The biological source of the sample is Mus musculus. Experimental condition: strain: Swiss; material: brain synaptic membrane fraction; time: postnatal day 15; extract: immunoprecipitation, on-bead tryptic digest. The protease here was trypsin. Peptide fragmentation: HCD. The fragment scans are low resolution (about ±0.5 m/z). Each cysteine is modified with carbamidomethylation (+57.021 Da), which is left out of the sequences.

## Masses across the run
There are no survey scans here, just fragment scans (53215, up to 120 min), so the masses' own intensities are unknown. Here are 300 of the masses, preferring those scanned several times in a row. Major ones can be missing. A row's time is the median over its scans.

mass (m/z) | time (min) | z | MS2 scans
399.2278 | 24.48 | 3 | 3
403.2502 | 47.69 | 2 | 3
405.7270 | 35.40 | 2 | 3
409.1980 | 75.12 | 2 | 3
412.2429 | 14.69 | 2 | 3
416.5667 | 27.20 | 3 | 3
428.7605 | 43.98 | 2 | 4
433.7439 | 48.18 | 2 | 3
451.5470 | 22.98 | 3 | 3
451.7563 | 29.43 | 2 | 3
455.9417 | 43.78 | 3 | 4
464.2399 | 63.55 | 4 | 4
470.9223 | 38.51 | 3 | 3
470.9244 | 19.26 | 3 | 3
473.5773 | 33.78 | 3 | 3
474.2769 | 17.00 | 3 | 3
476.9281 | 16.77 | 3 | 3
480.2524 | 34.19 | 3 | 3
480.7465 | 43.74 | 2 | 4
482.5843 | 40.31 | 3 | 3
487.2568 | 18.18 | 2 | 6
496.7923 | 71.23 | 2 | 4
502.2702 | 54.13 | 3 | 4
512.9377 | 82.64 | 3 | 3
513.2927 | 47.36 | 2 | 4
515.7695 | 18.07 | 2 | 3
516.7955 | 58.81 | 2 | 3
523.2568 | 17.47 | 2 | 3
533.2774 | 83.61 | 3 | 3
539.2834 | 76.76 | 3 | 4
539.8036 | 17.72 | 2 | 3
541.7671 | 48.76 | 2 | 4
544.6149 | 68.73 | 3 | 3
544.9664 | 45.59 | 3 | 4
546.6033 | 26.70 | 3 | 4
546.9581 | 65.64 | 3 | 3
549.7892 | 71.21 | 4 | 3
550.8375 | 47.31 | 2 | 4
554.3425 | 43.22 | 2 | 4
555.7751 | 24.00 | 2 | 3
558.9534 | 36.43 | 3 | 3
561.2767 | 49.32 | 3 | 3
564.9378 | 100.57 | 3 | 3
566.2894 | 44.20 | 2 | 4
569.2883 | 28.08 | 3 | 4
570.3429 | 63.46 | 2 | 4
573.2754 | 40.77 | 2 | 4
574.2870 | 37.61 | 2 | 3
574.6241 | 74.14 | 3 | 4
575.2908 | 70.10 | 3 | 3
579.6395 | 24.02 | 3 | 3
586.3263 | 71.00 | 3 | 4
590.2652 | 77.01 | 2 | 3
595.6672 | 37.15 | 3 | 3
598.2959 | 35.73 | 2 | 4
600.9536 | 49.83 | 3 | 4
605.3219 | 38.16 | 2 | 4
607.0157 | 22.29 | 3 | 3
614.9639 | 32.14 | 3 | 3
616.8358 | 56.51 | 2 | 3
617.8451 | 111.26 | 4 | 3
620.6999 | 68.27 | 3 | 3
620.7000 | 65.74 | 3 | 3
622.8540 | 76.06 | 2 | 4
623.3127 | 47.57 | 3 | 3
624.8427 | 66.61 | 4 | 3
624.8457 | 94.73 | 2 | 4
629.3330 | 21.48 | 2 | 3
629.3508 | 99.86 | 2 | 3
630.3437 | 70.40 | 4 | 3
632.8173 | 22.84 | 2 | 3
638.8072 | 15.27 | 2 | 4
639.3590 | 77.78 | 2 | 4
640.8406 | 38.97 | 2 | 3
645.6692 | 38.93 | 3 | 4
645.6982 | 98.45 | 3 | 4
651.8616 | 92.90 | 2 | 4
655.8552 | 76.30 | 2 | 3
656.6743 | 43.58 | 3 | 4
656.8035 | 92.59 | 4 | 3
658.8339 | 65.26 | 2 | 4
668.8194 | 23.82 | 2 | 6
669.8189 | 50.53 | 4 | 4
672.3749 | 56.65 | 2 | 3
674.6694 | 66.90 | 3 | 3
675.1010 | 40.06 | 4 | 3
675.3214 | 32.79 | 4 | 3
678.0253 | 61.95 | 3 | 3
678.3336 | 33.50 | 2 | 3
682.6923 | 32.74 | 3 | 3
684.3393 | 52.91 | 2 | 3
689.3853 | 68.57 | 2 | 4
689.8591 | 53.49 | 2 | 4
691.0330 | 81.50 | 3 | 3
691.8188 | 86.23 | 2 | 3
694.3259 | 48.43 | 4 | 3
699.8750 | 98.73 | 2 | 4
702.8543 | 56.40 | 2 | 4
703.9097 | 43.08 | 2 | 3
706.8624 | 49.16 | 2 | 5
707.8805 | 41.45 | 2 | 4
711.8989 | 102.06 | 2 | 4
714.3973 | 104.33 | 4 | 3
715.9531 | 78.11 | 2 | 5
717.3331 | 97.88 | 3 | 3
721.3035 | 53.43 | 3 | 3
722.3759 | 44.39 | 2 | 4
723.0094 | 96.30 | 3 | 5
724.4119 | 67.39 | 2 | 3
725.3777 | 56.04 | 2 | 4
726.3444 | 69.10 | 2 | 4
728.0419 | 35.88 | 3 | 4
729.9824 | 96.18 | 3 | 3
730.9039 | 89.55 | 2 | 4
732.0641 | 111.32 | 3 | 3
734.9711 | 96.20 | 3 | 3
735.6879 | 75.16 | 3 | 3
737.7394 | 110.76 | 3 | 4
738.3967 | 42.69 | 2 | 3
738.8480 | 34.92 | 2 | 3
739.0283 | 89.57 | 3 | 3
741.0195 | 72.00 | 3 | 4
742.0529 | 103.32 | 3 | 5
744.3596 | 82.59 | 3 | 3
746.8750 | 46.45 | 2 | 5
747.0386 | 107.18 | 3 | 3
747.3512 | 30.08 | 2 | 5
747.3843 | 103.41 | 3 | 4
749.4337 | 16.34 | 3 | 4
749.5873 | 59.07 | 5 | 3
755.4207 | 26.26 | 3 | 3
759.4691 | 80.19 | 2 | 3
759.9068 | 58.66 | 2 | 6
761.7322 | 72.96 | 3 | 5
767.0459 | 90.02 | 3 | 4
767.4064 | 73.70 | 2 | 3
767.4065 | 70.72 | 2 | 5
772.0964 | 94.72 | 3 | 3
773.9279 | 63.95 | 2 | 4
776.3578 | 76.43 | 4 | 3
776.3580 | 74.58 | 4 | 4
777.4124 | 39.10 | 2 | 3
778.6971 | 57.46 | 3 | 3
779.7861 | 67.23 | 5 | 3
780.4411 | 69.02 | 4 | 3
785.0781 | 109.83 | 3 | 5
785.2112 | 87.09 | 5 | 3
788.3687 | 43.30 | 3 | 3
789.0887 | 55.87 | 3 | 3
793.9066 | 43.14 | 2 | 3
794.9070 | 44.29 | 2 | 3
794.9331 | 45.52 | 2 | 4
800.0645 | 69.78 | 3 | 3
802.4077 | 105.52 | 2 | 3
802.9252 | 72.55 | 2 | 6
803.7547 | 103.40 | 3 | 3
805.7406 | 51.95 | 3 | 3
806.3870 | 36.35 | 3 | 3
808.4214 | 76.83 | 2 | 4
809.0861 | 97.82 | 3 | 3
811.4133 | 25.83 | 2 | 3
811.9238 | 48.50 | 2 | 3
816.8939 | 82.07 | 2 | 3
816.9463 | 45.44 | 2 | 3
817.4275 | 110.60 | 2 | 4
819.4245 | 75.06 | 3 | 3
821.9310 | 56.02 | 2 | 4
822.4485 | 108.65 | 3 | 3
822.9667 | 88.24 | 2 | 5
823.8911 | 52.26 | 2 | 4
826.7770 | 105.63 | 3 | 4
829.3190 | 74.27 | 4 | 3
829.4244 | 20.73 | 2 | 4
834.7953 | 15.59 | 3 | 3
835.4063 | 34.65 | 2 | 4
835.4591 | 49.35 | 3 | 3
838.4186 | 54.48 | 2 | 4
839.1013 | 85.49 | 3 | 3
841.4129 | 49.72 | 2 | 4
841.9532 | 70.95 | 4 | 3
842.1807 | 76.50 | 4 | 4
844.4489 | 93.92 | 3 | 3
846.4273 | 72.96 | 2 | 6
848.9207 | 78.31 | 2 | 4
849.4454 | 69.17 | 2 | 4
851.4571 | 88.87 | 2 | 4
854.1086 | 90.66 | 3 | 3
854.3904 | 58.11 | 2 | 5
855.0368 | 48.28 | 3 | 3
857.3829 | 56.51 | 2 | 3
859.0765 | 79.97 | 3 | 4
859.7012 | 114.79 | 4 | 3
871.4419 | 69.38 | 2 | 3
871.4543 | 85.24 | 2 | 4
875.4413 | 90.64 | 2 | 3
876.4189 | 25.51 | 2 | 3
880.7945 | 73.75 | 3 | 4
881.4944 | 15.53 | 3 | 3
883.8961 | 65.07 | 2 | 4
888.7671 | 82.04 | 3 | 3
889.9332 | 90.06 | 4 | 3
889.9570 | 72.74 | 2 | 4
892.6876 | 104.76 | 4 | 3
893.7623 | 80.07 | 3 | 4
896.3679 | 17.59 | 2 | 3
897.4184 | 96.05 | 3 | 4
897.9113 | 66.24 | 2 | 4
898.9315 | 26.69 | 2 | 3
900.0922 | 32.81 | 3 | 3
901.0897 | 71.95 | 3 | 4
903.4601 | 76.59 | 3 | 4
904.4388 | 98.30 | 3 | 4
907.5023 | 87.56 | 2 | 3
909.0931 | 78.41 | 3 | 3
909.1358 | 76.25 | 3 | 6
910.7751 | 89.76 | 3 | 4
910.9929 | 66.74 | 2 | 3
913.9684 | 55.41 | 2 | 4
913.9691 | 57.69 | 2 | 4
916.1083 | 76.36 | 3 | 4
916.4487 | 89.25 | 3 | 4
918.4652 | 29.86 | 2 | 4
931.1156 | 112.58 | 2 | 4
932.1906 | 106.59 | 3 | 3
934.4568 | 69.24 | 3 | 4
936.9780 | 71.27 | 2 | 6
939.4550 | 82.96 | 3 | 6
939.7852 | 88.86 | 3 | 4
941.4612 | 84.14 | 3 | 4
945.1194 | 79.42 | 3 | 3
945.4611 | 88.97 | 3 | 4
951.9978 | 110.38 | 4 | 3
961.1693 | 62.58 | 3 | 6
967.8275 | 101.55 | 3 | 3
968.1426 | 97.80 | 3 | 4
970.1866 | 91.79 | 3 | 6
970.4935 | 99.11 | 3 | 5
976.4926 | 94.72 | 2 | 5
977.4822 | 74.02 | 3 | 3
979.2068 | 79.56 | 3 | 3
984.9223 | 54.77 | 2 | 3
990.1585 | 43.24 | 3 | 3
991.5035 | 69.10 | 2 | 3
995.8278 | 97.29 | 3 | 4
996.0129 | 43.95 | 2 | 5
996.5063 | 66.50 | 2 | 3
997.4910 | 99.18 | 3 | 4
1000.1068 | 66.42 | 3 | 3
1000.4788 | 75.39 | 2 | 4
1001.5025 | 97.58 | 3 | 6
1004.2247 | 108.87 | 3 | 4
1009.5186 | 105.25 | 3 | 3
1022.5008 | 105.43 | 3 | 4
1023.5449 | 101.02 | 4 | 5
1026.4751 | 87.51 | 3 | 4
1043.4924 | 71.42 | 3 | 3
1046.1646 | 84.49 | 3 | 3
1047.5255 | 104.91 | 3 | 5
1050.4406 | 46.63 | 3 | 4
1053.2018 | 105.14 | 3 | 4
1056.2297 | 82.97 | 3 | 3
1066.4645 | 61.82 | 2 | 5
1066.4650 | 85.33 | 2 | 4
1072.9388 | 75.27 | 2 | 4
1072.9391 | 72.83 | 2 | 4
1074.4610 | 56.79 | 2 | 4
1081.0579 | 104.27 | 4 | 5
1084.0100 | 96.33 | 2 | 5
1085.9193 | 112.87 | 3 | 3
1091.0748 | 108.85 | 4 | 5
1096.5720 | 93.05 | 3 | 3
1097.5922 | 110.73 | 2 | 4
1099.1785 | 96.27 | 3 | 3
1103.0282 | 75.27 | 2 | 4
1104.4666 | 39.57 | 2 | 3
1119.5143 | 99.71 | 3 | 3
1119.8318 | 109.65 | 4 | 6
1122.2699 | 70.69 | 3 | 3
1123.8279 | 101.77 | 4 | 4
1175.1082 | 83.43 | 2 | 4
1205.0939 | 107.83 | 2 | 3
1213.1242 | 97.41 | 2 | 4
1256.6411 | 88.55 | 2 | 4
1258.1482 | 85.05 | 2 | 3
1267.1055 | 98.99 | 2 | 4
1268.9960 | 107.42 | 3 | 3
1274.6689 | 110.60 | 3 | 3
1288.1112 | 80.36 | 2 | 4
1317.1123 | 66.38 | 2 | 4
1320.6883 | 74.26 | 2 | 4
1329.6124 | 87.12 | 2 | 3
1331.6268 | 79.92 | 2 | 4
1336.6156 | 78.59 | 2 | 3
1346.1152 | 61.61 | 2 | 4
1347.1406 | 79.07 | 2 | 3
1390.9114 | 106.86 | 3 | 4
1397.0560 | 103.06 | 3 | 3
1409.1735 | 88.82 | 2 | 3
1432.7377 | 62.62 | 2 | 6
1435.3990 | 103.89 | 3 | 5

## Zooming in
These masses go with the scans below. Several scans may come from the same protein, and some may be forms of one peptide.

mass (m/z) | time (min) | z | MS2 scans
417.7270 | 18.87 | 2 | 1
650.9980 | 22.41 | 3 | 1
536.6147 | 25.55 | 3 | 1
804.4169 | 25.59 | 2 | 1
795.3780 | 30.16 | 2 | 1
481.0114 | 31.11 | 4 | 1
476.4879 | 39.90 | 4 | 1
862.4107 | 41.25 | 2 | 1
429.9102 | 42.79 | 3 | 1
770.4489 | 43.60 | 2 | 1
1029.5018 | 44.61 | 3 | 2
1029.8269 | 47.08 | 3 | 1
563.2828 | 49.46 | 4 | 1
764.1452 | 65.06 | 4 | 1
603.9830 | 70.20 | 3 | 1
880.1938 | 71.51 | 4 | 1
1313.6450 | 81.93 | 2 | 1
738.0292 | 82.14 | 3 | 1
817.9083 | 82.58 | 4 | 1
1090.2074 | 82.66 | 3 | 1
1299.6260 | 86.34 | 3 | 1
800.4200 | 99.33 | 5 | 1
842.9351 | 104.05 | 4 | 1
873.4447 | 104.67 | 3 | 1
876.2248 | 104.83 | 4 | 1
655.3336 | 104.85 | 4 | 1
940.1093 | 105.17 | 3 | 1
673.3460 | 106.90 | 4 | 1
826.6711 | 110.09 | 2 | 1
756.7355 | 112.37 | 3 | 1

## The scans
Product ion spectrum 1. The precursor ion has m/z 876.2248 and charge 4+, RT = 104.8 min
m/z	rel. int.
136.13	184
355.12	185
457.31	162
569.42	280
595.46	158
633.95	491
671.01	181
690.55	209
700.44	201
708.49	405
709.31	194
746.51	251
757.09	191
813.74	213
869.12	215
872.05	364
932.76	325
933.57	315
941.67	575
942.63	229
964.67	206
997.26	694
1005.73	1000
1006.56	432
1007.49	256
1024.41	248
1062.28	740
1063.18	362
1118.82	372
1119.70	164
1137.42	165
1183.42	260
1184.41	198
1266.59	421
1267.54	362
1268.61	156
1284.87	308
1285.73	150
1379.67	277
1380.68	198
Peptide candidates:
1) (-17.03)-QLEEEQRQLEILQQQLLHEQALLLEYKR [99%]
Source protein: non-specific serine/threonine protein kinase (Tnik, B2RQ80)
Peak annotations: {"imm. Y": 136.13, "b9^2": 569.42, "y4": 595.46, "b10^2": 633.95, "y16^3": 671.01, "b11^2": 690.55, "y11^2": 700.44, "y5": 708.49, "y5 13C": 709.31, "y12^2": 757.09, "y13^2": 813.74, "precursor-H2O^4": 872.05, "y15^2": 941.67, "y16^2 or y8": 1005.73, "b8": 1024.41, "y17^2": 1062.28, "y18^2": 1118.82, "b9": 1137.42, "y19^2": 1183.42, "b10": 1266.59, "b10 13C": 1267.54, "b21^2": 1284.87, "b11": 1379.67, "b11 13C": 1380.68}

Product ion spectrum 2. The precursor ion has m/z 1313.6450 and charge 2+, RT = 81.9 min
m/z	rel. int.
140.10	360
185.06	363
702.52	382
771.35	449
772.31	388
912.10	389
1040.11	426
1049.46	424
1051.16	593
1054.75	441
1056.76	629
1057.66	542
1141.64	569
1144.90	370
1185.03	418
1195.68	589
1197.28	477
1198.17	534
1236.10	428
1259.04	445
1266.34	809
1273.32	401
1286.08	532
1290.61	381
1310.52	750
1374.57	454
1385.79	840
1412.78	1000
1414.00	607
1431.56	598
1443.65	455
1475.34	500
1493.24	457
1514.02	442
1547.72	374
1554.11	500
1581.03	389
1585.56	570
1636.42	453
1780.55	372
Peptide candidates: no peptide assigned

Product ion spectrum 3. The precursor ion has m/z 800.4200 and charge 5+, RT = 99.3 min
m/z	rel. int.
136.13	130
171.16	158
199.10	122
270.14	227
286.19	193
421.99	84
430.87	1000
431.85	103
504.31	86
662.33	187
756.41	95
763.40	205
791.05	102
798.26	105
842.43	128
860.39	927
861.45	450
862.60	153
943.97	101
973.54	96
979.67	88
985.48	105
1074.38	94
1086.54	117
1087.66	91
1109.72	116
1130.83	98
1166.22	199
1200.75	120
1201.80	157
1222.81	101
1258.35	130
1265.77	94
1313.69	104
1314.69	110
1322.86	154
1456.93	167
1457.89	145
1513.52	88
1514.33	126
Peptide candidates:
1) VAVLQALASTVNRDPTAAPYVFHDDPYLIPTSALESR [90%]
Source protein: Small ribosomal subunit protein mS39 (Ptcd3, Q14C51)
Peak annotations: {"imm. Y": 136.13, "b2": 171.16, "b3": 270.14, "y8^2": 430.87, "y4": 504.31, "y6": 662.33, "y7": 763.40, "y8-H2O": 842.43, "y8": 860.39, "y8 13C": 861.45, "y9": 973.54, "y10": 1086.54, "y10 13C": 1087.66, "b27^2": 1456.93, "b28^2": 1513.52}

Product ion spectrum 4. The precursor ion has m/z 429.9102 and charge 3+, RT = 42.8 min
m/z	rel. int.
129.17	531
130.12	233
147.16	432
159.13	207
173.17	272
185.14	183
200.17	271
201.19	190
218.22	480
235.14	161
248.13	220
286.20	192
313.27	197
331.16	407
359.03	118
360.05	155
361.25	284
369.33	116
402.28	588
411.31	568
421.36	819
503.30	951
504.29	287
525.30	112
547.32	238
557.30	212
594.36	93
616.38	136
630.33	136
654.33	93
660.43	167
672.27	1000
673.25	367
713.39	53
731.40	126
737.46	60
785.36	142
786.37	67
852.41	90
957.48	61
Peptide candidates:
1) KAIDEDLTALAK [99%]
Source protein: non-specific serine/threonine protein kinase (Tnik, B2RQ80)
Peak annotations: {"y1-H2O": 129.17, "y1": 147.16, "b2": 200.17, "y2": 218.22, "b3": 313.27, "y3": 331.16, "y4": 402.28, "y5": 503.30, "y5 13C": 504.29, "b5": 557.30, "y6": 616.38, "b6-H2O": 654.33, "b6": 672.27, "b6 13C": 673.25, "y7-H2O": 713.39, "y7": 731.40, "b7": 785.36, "b7 13C": 786.37, "b9": 957.48}

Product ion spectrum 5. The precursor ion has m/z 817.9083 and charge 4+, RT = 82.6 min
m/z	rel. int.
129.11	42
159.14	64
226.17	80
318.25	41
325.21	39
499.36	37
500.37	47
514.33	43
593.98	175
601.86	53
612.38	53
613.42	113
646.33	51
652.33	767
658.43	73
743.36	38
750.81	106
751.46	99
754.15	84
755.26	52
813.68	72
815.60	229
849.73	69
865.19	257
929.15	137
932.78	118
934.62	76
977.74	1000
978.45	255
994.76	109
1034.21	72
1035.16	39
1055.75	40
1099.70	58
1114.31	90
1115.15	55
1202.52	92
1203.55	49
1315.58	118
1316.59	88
Peptide candidates:
1) EKLGDQDVWMLPQVEWQPGETLRGTAER [90%]
Source protein: Large ribosomal subunit protein mL46 (Mrpl46, Q9EQI8)
Peak annotations: {"imm. W": 159.14, "y11^2": 593.98, "b10^2": 601.86, "y17^3": 652.33, "y13^2": 750.81, "precursor-H2O^4": 813.68, "y14^2": 815.60, "y15^2": 865.19, "y16^2": 929.15, "y17^2": 977.74, "b16^2": 978.45, "y18^2": 1034.21, "y19^2": 1099.70, "b10": 1202.52, "b10 13C": 1203.55, "b11": 1315.58, "b11 13C": 1316.59}

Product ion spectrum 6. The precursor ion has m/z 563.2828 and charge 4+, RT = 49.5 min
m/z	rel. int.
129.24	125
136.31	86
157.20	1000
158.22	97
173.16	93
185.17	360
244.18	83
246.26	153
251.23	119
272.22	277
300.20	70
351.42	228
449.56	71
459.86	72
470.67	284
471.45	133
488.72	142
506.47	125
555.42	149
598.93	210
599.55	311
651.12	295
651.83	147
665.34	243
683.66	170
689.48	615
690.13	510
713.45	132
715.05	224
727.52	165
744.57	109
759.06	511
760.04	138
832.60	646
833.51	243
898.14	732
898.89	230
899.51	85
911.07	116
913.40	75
Peptide candidates:
1) AIDGVMFSEGDKSPDGRIEVK [99%]
Source protein: Neural cell adhesion molecule 2 (Ncam2, O35136)
Peak annotations: {"y1-H2O": 129.24, "a2": 157.20, "b2": 185.17, "y2": 246.26, "a3": 272.22, "b3": 300.20, "y6^2": 351.42, "y14^3": 506.47, "y12^2": 651.12, "y19^3": 689.48, "y14^2": 759.06, "y15^2": 832.60, "y16^2": 898.14, "y8": 913.40}

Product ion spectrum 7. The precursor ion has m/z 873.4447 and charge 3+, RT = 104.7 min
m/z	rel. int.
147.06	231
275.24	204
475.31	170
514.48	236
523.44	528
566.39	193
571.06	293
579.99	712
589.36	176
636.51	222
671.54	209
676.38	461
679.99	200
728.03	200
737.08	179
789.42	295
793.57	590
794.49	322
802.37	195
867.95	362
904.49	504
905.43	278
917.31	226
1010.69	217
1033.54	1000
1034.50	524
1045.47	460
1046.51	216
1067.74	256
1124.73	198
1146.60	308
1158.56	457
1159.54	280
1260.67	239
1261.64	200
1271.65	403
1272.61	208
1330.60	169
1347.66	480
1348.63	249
Peptide candidates:
1) TMADRNLDQLLSNLEDLSNSIQK [99%]
Source protein: Coiled-coil domain-containing protein 28B (Ccdc28b, Q8CEG5)
Peak annotations: {"y1": 147.06, "y2": 275.24, "y4": 475.31, "b9^2": 523.44, "b10^2": 579.99, "y5": 589.36, "b11^2": 636.51, "y6": 676.38, "b12^2": 679.99, "b13^2": 737.08, "y7": 789.42, "b14^2": 793.57, "b7": 802.37, "y8": 904.49, "y8 13C": 905.43, "b8": 917.31, "y9": 1033.54, "y9 13C": 1034.50, "b9": 1045.47, "b9 13C": 1046.51, "y10": 1146.60, "b10": 1158.56, "b10 13C": 1159.54, "y11": 1260.67, "y11 13C": 1261.64, "b11": 1271.65, "b11 13C": 1272.61, "y12": 1347.66, "y12 13C": 1348.63}

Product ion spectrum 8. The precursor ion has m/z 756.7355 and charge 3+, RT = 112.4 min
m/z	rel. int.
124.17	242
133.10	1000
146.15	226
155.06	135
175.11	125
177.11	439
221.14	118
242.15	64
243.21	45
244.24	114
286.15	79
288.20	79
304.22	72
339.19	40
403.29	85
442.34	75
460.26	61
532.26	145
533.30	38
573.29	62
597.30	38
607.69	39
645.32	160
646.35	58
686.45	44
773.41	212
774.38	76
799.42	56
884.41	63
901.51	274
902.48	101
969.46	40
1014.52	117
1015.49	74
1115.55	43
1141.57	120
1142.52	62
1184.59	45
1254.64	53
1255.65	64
Peptide candidates:
1) ALTPLQEEMAGLLQQIEVER [99%]
Source protein: Large ribosomal subunit protein mL46 (Mrpl46, Q9EQI8)
Peak annotations: {"y1": 175.11, "y2": 304.22, "y3": 403.29, "y4": 532.26, "y4 13C": 533.30, "y5": 645.32, "y5 13C": 646.35, "y6": 773.41, "y6 13C": 774.38, "y7-NH3": 884.41, "y7": 901.51, "y7 13C": 902.48, "y8": 1014.52, "y8 13C": 1015.49, "b11": 1141.57, "b11 13C": 1142.52, "y10": 1184.59, "b12": 1254.64, "y11": 1255.65}

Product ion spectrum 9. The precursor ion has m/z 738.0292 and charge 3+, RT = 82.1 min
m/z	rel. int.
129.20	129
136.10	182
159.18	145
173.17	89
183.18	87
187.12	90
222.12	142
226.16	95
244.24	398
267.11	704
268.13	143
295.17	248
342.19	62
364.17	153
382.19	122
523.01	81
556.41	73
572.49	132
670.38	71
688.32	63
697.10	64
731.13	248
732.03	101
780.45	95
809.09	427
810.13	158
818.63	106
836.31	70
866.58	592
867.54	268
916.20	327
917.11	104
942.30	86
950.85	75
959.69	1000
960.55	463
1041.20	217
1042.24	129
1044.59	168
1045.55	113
Peptide candidates:
1) MYSVDGVSDDVPIRTWFPK [99%]
Source protein: NMDA receptor synaptonuclear signaling and neuronal migration factor (Nsmf, Q99NF2)
Peak annotations: {"y1-H2O": 129.20, "imm. Y": 136.10, "imm. W": 159.18, "y2-H2O": 226.16, "y2": 244.24, "a2": 267.11, "b2": 295.17, "b3-H2O": 364.17, "b3": 382.19, "y8^2": 523.01, "y9^2": 572.49, "y12^2": 731.13, "y13^2": 780.45, "y14^2": 809.09, "b15^2": 818.63, "y15^2": 866.58, "y16^2": 916.20, "y17^2": 959.69, "y18^2": 1041.20, "y8": 1044.59, "y8 13C": 1045.55}

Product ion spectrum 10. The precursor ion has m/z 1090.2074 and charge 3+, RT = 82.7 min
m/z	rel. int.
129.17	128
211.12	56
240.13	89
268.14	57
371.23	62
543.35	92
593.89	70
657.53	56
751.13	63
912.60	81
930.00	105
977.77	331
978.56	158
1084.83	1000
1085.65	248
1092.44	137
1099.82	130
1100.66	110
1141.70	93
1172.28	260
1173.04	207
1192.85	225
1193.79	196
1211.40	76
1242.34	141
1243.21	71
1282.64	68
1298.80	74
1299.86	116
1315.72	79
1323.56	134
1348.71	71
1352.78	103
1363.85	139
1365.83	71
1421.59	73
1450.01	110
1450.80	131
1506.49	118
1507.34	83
The same neutral mass as scan 5, at another charge and at about the same time. The peaks in common include scan 5's b11, y11^2, y13^2, y17^2 and y19^2.
Peptide candidates:
1) EKLGDQDVWMLPQVEWQPGETLRGTAER [90%]
Source protein: Large ribosomal subunit protein mL46 (Mrpl46, Q9EQI8)
Peak annotations: {"b2-H2O": 240.13, "b3": 371.23, "b5": 543.35, "y11^2": 593.89, "y13^2": 751.13, "y17^2": 977.77, "y19^2": 1099.82, "y20^2": 1192.85, "y21^2": 1242.34, "b11-NH3": 1298.80, "y22^2": 1299.86, "b11": 1315.72, "y23^2": 1363.85, "y24^2": 1421.59, "y25^2": 1450.01, "y26^2": 1506.49}

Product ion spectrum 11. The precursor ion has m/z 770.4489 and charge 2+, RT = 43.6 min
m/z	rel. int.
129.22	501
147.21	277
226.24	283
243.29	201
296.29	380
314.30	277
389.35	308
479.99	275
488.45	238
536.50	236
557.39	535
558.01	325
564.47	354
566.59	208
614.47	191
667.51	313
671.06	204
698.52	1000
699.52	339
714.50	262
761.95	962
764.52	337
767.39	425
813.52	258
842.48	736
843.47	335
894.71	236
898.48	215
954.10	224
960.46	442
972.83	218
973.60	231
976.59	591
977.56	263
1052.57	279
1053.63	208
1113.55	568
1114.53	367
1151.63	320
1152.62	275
Peptide candidates:
1) LSLLHYDPIVNKK [99%]
Source protein: Large ribosomal subunit protein bL33m (Mrpl33, Q9CQP0)
Peak annotations: {"y1-H2O": 129.22, "y1": 147.21, "b3-H2O": 296.29, "b3": 314.30, "y3": 389.35, "y8-H2O^2": 479.99, "y4": 488.45, "a5": 536.50, "y9^2": 557.39, "b5": 564.47, "y6": 698.52, "y6 13C": 699.52, "y7": 813.52, "b7": 842.48, "b7 13C": 843.47, "y8": 976.59, "y8 13C": 977.56, "b9": 1052.57, "b9 13C": 1053.63, "y9": 1113.55, "y9 13C": 1114.53, "b10": 1151.63, "b10 13C": 1152.62}

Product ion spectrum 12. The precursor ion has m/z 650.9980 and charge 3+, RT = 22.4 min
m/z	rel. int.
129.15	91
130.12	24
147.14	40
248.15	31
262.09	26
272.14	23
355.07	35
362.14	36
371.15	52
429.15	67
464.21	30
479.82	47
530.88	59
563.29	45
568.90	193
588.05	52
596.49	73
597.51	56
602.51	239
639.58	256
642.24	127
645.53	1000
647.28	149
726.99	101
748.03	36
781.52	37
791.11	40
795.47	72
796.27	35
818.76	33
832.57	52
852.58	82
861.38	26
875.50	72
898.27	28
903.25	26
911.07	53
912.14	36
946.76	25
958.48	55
Peptide candidates:
1) RVDSTDRVYFVNHNTK [90%]
Source protein: NEDD4-like E3 ubiquitin-protein ligase WWP1 (Wwp1, Q8BZZ3)
Peak annotations: {"a1 or y1-H2O": 129.15, "y1": 147.14, "y2": 248.15, "y3": 362.14, "b3": 371.15, "b14^3": 568.90, "b15^3": 602.51, "y10^2": 639.58, "b12^2": 726.99, "y13^2": 791.11, "b13^2": 795.47, "b14^2": 852.58}

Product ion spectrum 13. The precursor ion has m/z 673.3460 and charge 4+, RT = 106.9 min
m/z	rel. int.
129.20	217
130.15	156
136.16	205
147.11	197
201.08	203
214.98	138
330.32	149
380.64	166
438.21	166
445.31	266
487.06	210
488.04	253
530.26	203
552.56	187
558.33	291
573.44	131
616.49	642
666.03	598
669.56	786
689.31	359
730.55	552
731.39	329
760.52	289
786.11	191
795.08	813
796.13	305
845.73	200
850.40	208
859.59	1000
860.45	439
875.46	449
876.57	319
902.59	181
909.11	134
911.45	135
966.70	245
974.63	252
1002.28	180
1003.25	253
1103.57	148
Peptide candidates:
1) ILQCTKDNEVEQEDLTQSLSLVK [90%]
Source protein: A-kinase anchor protein 13 (Akap13, E9Q394)
Peak annotations: {"y1-H2O": 129.20, "y1": 147.11, "b5": 616.49, "b11^2": 666.03, "b7 or y15^2": 859.59, "y8": 875.46, "y8 13C": 876.57, "y10": 1103.57}

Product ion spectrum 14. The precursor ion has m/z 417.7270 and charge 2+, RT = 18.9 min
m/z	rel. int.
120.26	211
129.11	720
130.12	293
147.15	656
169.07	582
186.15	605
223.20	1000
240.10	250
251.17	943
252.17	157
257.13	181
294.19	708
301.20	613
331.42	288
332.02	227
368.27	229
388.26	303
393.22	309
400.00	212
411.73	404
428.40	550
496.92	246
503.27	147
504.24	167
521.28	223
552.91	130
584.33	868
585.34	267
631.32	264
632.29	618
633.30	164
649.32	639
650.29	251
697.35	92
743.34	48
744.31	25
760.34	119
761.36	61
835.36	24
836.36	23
Peptide candidates:
1) GQQQVFK [95%]
Source protein: Trifunctional enzyme subunit alpha, mitochondrial (Hadha, Q8BMS1)
Peak annotations: {"imm. F": 120.26, "y1-H2O": 129.11, "y1": 147.15, "b2-NH3": 169.07, "b2": 186.15, "y2": 294.19, "y3": 393.22, "y4-H2O": 503.27, "y4-NH3": 504.24, "y4": 521.28, "y5-H2O": 631.32, "y5": 649.32, "y5 13C": 650.29, "y6-NH3": 760.34, "y6-NH3 13C": 761.36}

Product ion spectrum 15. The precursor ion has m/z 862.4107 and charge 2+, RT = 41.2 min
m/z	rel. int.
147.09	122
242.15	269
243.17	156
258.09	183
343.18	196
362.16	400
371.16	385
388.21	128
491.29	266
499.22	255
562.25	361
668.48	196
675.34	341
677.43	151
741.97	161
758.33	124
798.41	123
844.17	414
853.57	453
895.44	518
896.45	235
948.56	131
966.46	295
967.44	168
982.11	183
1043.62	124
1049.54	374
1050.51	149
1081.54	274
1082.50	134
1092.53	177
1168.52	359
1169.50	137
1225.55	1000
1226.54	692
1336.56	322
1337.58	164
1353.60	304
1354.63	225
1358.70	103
Peptide candidates:
1) AGLEQGSDAGYLAESQK [99%]
Source protein: Trifunctional enzyme subunit alpha, mitochondrial (Hadha, Q8BMS1)
Peak annotations: {"y1": 147.09, "b3": 242.15, "y2-NH3": 258.09, "a4": 343.18, "y3": 362.16, "b4": 371.16, "y4": 491.29, "b5": 499.22, "y5": 562.25, "y13-H2O^2": 668.48, "y6": 675.34, "y13^2": 677.43, "y14^2": 741.97, "b8": 758.33, "y15^2": 798.41, "precursor-H2O^2": 853.57, "y8": 895.44, "y8 13C": 896.45, "y9": 966.46, "y9 13C": 967.44, "b11": 1049.54, "b11 13C": 1050.51, "y10": 1081.54, "y10 13C": 1082.50, "y11": 1168.52, "y11 13C": 1169.50, "y12": 1225.55, "y12 13C": 1226.54, "y13-NH3": 1336.56, "y13-NH3 13C": 1337.58, "y13": 1353.60, "y13 13C": 1354.63}

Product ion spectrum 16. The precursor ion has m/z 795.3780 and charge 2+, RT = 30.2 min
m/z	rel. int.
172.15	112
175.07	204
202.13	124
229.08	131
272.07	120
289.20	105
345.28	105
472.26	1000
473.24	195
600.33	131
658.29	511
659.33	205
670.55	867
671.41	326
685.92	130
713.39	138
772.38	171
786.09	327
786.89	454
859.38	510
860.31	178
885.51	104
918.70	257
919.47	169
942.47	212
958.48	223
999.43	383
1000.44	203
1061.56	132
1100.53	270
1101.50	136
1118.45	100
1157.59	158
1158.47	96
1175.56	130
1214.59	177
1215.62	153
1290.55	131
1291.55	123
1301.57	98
Peptide candidates:
1) SNSSGGTGGGDLQPSLR [99%]
Source protein: Ankyrin repeat domain 50 (Ankrd50, F7BE84)
Peak annotations: {"y1": 175.07, "b2": 202.13, "b3-NH3": 272.07, "b3": 289.20, "y4": 472.26, "y4 13C": 473.24, "y5": 600.33, "y15-H2O^2": 685.92, "y6": 713.39, "precursor-H2O^2": 786.09, "b11-H2O": 859.38, "y8": 885.51, "y9": 942.47, "y10": 999.43, "y10 13C": 1000.44, "y11": 1100.53, "y11 13C": 1101.50, "b13": 1118.45, "y12": 1157.59, "y12 13C": 1158.47, "y13": 1214.59, "y13 13C": 1215.62, "y14": 1301.57}

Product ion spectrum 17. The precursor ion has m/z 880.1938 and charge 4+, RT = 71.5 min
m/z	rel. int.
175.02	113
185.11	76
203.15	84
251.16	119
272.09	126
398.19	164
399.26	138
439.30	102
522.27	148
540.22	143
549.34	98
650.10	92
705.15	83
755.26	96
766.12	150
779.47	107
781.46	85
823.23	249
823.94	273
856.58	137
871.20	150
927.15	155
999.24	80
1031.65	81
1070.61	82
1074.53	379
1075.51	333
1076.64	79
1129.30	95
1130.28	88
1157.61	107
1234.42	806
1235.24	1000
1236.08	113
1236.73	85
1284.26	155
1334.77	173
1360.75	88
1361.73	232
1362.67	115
Peptide candidates:
1) TTSSTATAQTVPIDSFHSLSFTEQIQQHSLPR picked at isotope +2 [75%]
2) something unlisted [25%]
Source protein: Ankyrin repeat domain 50 (Ankrd50, F7BE84), if the peptide is right
Peak annotations: {"y1": 175.02, "b2-H2O": 185.11, "b2": 203.15, "y2": 272.09, "b6": 549.34, "b7": 650.10, "y21^3": 823.23, "y19^2": 1129.30, "y21^2": 1234.42, "y10": 1235.24, "y10 13C": 1236.08}

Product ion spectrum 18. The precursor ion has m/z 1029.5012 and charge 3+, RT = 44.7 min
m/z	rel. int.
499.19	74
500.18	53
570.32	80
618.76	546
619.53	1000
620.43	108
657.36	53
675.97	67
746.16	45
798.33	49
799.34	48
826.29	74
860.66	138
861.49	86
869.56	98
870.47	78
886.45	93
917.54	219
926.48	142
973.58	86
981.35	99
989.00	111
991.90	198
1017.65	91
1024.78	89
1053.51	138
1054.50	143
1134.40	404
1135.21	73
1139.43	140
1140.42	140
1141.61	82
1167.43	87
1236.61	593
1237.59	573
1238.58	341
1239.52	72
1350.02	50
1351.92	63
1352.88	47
Peptide candidates:
1) EAAGSGAGRQPAPAEENGSLPPGDAAASAPLGGR [90%]
Source protein: Solute carrier family 22 member 23 (Slc22a23, Q3UHH2)
Peak annotations: {"y5": 499.19, "y6": 570.32, "y14^2": 618.76, "y7": 657.36, "b18^2": 826.29, "b19^2": 869.56, "y22^2": 1017.65, "b12": 1053.51, "y13": 1139.43, "y14": 1236.61, "y14 13C": 1237.59}

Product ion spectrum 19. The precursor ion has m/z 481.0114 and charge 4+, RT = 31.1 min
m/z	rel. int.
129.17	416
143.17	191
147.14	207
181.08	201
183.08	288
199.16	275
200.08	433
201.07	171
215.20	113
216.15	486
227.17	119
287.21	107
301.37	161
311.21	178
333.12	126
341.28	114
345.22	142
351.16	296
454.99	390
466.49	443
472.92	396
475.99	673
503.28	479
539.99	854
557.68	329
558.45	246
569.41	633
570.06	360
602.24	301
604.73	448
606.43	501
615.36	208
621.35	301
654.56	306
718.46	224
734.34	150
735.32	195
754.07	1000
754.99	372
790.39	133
Peptide candidates:
1) SQAQAQVHLQEVKELGR [99%]
Source protein: Synaptotagmin-5 (Syt5, Q9R0N5)
Peak annotations: {"b2-NH3": 199.16, "y2-NH3": 215.20, "b2": 216.15, "b3": 287.21, "y3": 345.22, "y6^2": 351.16, "y13^3": 503.28, "y15^3": 569.41, "y5": 602.24, "y10^2": 604.73, "y11^2": 654.56, "y12^2": 718.46, "y13^2": 754.07}

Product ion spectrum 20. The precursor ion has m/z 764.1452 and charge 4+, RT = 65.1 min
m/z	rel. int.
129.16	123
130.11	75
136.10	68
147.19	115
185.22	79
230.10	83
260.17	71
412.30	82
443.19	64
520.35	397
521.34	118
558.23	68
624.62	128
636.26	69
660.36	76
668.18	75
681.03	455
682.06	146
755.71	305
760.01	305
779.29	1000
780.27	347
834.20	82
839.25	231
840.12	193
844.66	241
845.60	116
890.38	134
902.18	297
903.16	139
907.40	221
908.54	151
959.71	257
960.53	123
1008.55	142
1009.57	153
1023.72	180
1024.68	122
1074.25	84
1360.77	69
Peptide candidates:
1) KALVVTIQEAHGLPVMDDQTQGSDPYIK [90%]
Source protein: Synaptotagmin-11 (Syt11, Q9R0N3)
Peak annotations: {"y1-H2O": 129.16, "imm. Y": 136.10, "y1": 147.19, "y2": 260.17, "b4": 412.30, "y4": 520.35, "y4 13C": 521.34, "b12^2": 624.62, "b13^2": 681.03, "precursor-H2O^4": 760.01, "y7": 779.29, "y7 13C": 780.27, "b16^2": 844.66, "y8-NH3": 890.38, "b17^2": 902.18, "y8": 907.40, "y8 13C": 908.54, "b18^2": 959.71, "y9": 1008.55, "b19^2": 1023.72, "b20^2": 1074.25, "b13": 1360.77}

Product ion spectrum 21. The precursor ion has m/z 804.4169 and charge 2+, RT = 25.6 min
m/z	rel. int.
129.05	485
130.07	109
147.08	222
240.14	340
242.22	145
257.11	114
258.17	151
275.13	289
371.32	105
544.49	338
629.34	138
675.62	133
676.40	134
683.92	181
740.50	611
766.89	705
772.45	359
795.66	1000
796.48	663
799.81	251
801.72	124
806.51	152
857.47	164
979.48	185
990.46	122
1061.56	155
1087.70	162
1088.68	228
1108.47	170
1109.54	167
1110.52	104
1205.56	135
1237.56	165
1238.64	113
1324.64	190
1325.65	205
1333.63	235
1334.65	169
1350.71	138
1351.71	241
Peptide candidates:
1) KELEEEVSNFQKK [99%]
Source protein: Septin-11 (Septin11, Q8C1B7)
Peak annotations: {"y1-H2O": 129.05, "y1": 147.08, "b2-H2O": 240.14, "y2-H2O": 257.11, "b2 or y2-NH3": 258.17, "y2": 275.13, "b3": 371.32, "b5": 629.34, "y12^2": 740.50, "precursor-H2O^2": 795.66, "b7": 857.47, "y8": 979.48, "y9": 1108.47, "b10": 1205.56, "y10": 1237.56, "y10 13C": 1238.64, "b11": 1333.63, "b11 13C": 1334.65, "y11": 1350.71}

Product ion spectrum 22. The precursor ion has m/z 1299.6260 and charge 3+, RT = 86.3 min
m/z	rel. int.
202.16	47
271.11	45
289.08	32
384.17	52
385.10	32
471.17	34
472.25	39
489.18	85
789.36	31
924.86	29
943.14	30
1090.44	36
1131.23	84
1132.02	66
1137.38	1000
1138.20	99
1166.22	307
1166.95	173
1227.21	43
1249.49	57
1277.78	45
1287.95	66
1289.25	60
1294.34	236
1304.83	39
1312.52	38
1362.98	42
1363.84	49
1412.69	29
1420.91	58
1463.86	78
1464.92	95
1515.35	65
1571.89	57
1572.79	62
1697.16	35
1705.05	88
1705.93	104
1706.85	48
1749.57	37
Peptide candidates:
1) NSSLSPGLNTSNGDGSETETTSAILASVKEQELQFER [60%]
2) something unlisted [40%]
Source protein: Catenin delta-2 (Ctnnd2, O35927), if the peptide is right
Peak annotations: {"b2": 202.16, "b3-H2O": 271.11, "b3": 289.08, "b4-H2O": 384.17, "b5-H2O": 471.17, "b5-NH3": 472.25, "b5": 489.18, "y19^2": 1090.44, "y32^3": 1137.38, "y33^3": 1166.22, "y32^2": 1705.05}

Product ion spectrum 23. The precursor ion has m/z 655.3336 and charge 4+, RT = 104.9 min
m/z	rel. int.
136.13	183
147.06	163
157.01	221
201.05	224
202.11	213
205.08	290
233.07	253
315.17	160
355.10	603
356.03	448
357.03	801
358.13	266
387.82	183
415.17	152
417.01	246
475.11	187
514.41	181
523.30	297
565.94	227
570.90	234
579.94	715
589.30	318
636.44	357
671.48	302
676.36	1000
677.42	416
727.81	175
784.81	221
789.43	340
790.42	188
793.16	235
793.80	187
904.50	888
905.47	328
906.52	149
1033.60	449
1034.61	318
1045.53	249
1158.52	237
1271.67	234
Same neutral mass as scan 7, at another charge and at about the same time. Shared peaks include scan 7's b11^2, b14^2, y1, y5, y6, y7, y8 and y9.
Peptide candidates:
1) TMADRNLDQLLSNLEDLSNSIQK [99%]
Source protein: Coiled-coil domain-containing protein 28B (Ccdc28b, Q8CEG5)
Peak annotations: {"y1": 147.06, "a2": 205.08, "b2": 233.07, "b9-H2O^2": 514.41, "b9^2": 523.30, "b10^2": 579.94, "y5": 589.30, "b11^2": 636.44, "y6": 676.36, "y6 13C": 677.42, "b13-H2O^2": 727.81, "y7": 789.43, "y7 13C": 790.42, "b14^2": 793.80, "y8": 904.50, "y8 13C": 905.47, "y9": 1033.60, "y9 13C": 1034.61, "b9": 1045.53, "b10": 1158.52, "b11": 1271.67}

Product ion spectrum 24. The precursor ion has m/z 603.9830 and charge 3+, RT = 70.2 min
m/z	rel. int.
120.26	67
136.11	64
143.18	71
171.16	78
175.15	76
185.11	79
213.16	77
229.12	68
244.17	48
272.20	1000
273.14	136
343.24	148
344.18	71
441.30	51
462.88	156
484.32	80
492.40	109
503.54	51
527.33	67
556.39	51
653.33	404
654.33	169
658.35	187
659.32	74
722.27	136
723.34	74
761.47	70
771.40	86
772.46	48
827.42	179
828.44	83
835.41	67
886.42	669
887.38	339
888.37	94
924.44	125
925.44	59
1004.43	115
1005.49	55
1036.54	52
Peptide candidates:
1) RLEAGMLDPPFVPDPR [99%]
Source protein: G protein-coupled receptor kinase 5 (Grk5, Q8VEB1)
Peak annotations: {"y1": 175.15, "y2": 272.20, "y8^2": 462.88, "y4": 484.32, "b9^2": 492.40, "b5": 527.33, "b6": 658.35, "b6 13C": 659.32, "b7": 771.40, "b7 13C": 772.46, "y7": 827.42, "y7 13C": 828.44, "b8": 886.42, "b8 13C": 887.38, "y8": 924.44, "y8 13C": 925.44}

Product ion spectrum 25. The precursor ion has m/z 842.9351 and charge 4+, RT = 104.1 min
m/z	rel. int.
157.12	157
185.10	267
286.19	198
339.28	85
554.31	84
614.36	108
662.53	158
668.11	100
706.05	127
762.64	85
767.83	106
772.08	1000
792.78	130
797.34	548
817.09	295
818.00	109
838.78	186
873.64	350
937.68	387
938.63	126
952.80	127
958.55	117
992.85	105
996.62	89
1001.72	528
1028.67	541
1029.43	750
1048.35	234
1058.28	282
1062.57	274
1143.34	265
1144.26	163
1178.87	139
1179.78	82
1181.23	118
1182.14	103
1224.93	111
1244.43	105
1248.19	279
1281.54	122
Peptide candidates:
1) ALTPLQEEMAGLLQQIEVERSLYSDHELR [90%]
Source protein: Large ribosomal subunit protein mL46 (Mrpl46, Q9EQI8)
Peak annotations: {"a2 or y1-H2O": 157.12, "b2": 185.10, "b3": 286.19, "y4": 554.31, "y16^3": 668.11, "y17^3": 706.05, "y19^3": 762.64, "y13^2": 817.09, "precursor-H2O^4": 838.78, "y14^2": 873.64, "y15^2": 937.68, "y24^3": 958.55, "y16^2": 1001.72, "y26^3": 1028.67, "y17^2": 1058.28, "y27^3": 1062.57, "y19^2": 1143.34, "y20^2": 1178.87, "y21^2": 1244.43}

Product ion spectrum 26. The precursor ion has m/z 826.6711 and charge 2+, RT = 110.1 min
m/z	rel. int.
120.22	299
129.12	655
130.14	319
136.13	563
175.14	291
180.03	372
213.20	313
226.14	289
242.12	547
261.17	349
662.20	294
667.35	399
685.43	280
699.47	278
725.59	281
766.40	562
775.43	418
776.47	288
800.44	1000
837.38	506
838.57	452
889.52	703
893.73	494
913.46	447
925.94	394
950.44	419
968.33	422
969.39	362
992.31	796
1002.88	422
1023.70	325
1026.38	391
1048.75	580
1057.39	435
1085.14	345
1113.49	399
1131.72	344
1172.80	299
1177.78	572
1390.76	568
Peptide candidates: none found

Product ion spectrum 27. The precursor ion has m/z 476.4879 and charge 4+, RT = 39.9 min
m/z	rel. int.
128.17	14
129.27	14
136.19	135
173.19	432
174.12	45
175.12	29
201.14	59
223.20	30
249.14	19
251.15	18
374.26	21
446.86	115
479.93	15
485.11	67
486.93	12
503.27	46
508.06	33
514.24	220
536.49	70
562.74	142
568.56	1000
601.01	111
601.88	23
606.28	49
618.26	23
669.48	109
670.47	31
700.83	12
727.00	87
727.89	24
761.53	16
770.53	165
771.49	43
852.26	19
Peptide candidates:
1) SLYSDHELRALDEAQR [99%]
Source protein: Large ribosomal subunit protein mL46 (Mrpl46, Q9EQI8)
Peak annotations: {"imm. Y": 136.19, "a2": 173.19, "b2": 201.14, "y3": 374.26, "y11^3": 446.86, "y4": 503.27, "y13^3": 514.24, "y9^2": 536.49, "y14-NH3^3 or y14-H2O^3": 562.74, "y14^3": 568.56, "y10^2": 601.01, "y15^3": 606.28, "y5": 618.26, "y11^2": 669.48, "y12^2": 727.00, "y13^2": 770.53}

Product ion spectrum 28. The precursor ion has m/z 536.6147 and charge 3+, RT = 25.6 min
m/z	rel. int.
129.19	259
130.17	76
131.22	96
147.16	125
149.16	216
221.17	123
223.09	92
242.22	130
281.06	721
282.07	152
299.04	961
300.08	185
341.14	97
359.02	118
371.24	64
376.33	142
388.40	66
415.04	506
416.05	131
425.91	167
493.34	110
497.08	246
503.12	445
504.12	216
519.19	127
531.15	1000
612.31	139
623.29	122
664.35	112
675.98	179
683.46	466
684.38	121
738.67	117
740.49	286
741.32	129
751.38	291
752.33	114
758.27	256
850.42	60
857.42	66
Same neutral mass as scan 21, in a different charge state and at about the same time. The peaks in common include that scan's b3, b7, y1 and y12^2.
Peptide candidates:
1) KELEEEVSNFQKK [99%]
Source protein: Septin-11 (Septin11, Q8C1B7)
Peak annotations: {"y1": 147.16, "b3": 371.24, "y6^2": 376.33, "y7^2": 425.91, "b5-NH3": 612.31, "y5": 664.35, "y11^2": 675.98, "y12^2": 740.49, "y6": 751.38, "y6 13C": 752.33, "b6": 758.27, "y7": 850.42, "b7": 857.42}

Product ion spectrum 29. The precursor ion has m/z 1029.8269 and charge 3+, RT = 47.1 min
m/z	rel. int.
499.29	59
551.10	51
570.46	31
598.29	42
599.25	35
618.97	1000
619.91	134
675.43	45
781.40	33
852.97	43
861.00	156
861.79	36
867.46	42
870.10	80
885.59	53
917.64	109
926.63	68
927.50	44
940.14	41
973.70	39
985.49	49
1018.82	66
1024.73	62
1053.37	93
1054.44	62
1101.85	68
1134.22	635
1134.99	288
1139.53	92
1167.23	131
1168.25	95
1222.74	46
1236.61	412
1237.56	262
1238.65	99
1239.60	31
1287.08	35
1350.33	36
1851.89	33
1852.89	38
Relative to scan 18, the neutral mass is about 0.98 Da heavier. Shared peaks include scan 18's y5, y13, y14 and y14^2.
Peptide candidates:
1) EAAGSGAGRQPAPAEEN(+0.98)GSLPPGDAAASAPLGGR [70%]
2) something unlisted [30%]
Source protein: Solute carrier family 22 member 23 (Slc22a23, Q3UHH2), if the peptide is right
Peak annotations: {"y5": 499.29, "y14^2": 618.97, "y15^2": 675.43, "y9-H2O": 781.40, "b19-H2O^2 or y19-NH3^2": 861.00, "b10-H2O": 867.46, "b20-H2O^2": 917.64, "b20^2": 926.63, "y11": 985.49, "y23^2 or b12": 1053.37, "y13": 1139.53, "y14": 1236.61, "y14 13C": 1237.56, "b20": 1851.89, "b20 13C": 1852.89}

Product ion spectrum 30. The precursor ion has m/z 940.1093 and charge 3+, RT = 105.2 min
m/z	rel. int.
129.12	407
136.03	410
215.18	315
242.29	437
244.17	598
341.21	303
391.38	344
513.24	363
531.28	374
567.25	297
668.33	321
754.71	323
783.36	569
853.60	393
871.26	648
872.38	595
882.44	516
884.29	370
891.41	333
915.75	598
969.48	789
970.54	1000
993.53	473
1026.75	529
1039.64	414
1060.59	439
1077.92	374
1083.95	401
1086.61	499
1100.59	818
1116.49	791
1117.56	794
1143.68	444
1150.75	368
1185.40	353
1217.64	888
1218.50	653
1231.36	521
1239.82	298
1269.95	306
Peptide candidates:
1) ATSPSSPEEDVMLGSLTFSVDYNFPK [90%]
Source protein: Synaptotagmin-11 (Syt11, Q9R0N3)
Peak annotations: {"y1-H2O": 129.12, "imm. Y": 136.03, "y2": 244.17, "y3": 391.38, "b6-H2O": 513.24, "b6": 531.28, "y5": 668.33, "y6": 783.36, "y7": 882.44, "y8": 969.48, "b11": 1100.59, "y9": 1116.49, "y10": 1217.64, "y10 13C": 1218.50}

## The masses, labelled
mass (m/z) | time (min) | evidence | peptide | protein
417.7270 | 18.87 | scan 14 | GQQQVFK | Hadha
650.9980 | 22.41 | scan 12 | RVDSTDRVYFVNHNTK | Wwp1
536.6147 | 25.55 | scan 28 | KELEEEVSNFQKK | Septin11
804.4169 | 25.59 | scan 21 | KELEEEVSNFQKK | Septin11
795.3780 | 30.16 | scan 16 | SNSSGGTGGGDLQPSLR | Ankrd50
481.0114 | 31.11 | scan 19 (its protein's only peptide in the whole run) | SQAQAQVHLQEVKELGR | Syt5 (rests on one peptide)
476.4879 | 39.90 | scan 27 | SLYSDHELRALDEAQR | Mrpl46
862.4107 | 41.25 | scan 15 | AGLEQGSDAGYLAESQK | Hadha
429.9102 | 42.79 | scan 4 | KAIDEDLTALAK | Tnik
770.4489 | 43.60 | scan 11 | LSLLHYDPIVNKK | Mrpl33
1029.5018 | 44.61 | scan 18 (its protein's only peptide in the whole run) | EAAGSGAGRQPAPAEENGSLPPGDAAASAPLGGR | Slc22a23 (rests on one peptide)
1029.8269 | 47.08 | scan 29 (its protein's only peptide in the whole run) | EAAGSGAGRQPAPAEEN(+0.98)GSLPPGDAAASAPLGGR (uncertain) | Slc22a23, if the peptide is right (rests on one peptide)
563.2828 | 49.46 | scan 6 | AIDGVMFSEGDKSPDGRIEVK | Ncam2
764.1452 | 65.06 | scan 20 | KALVVTIQEAHGLPVMDDQTQGSDPYIK | Syt11
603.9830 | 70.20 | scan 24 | RLEAGMLDPPFVPDPR | Grk5
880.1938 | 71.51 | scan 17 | TTSSTATAQTVPIDSFHSLSFTEQIQQHSLPR picked at isotope +2 (uncertain) | Ankrd50, if the peptide is right
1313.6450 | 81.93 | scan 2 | unassigned | -
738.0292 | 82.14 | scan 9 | MYSVDGVSDDVPIRTWFPK | Nsmf
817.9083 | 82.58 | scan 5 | EKLGDQDVWMLPQVEWQPGETLRGTAER | Mrpl46
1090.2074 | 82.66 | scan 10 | EKLGDQDVWMLPQVEWQPGETLRGTAER | Mrpl46
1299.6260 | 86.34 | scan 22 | NSSLSPGLNTSNGDGSETETTSAILASVKEQELQFER (uncertain) | Ctnnd2, if the peptide is right
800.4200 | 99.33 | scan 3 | VAVLQALASTVNRDPTAAPYVFHDDPYLIPTSALESR | Ptcd3
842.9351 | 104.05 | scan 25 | ALTPLQEEMAGLLQQIEVERSLYSDHELR | Mrpl46
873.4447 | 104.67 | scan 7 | TMADRNLDQLLSNLEDLSNSIQK | Ccdc28b
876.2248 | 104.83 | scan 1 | (-17.03)-QLEEEQRQLEILQQQLLHEQALLLEYKR | Tnik
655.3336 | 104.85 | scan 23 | TMADRNLDQLLSNLEDLSNSIQK | Ccdc28b
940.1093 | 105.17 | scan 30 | ATSPSSPEEDVMLGSLTFSVDYNFPK | Syt11
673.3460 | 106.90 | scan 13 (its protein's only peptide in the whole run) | ILQCTKDNEVEQEDLTQSLSLVK | Akap13 (rests on one peptide)
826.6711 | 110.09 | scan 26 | unassigned | -
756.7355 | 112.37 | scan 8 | ALTPLQEEMAGLLQQIEVER | Mrpl46

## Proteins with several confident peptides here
- Scans 1 and 4: 2 peptides of non-specific serine/threonine protein kinase (Tnik, B2RQ80). These scans cover residues 450-477 and 798-809 of its 1360 residues.
- Scans 5, 8, 10, 25 and 27: 4 peptides of Large ribosomal subunit protein mL46 (Mrpl46, Q9EQI8). These scans cover residues 60-95 and 161-188 of its 283 residues.
- Scans 14 and 15: 2 peptides of Trifunctional enzyme subunit alpha, mitochondrial (Hadha, Q8BMS1). These scans cover residues 310-326 and 400-406 of its 763 residues.
- Scans 20 and 30: 2 peptides of Synaptotagmin-11 (Syt11, Q9R0N3). These scans cover residues 145-198 of its 430 residues.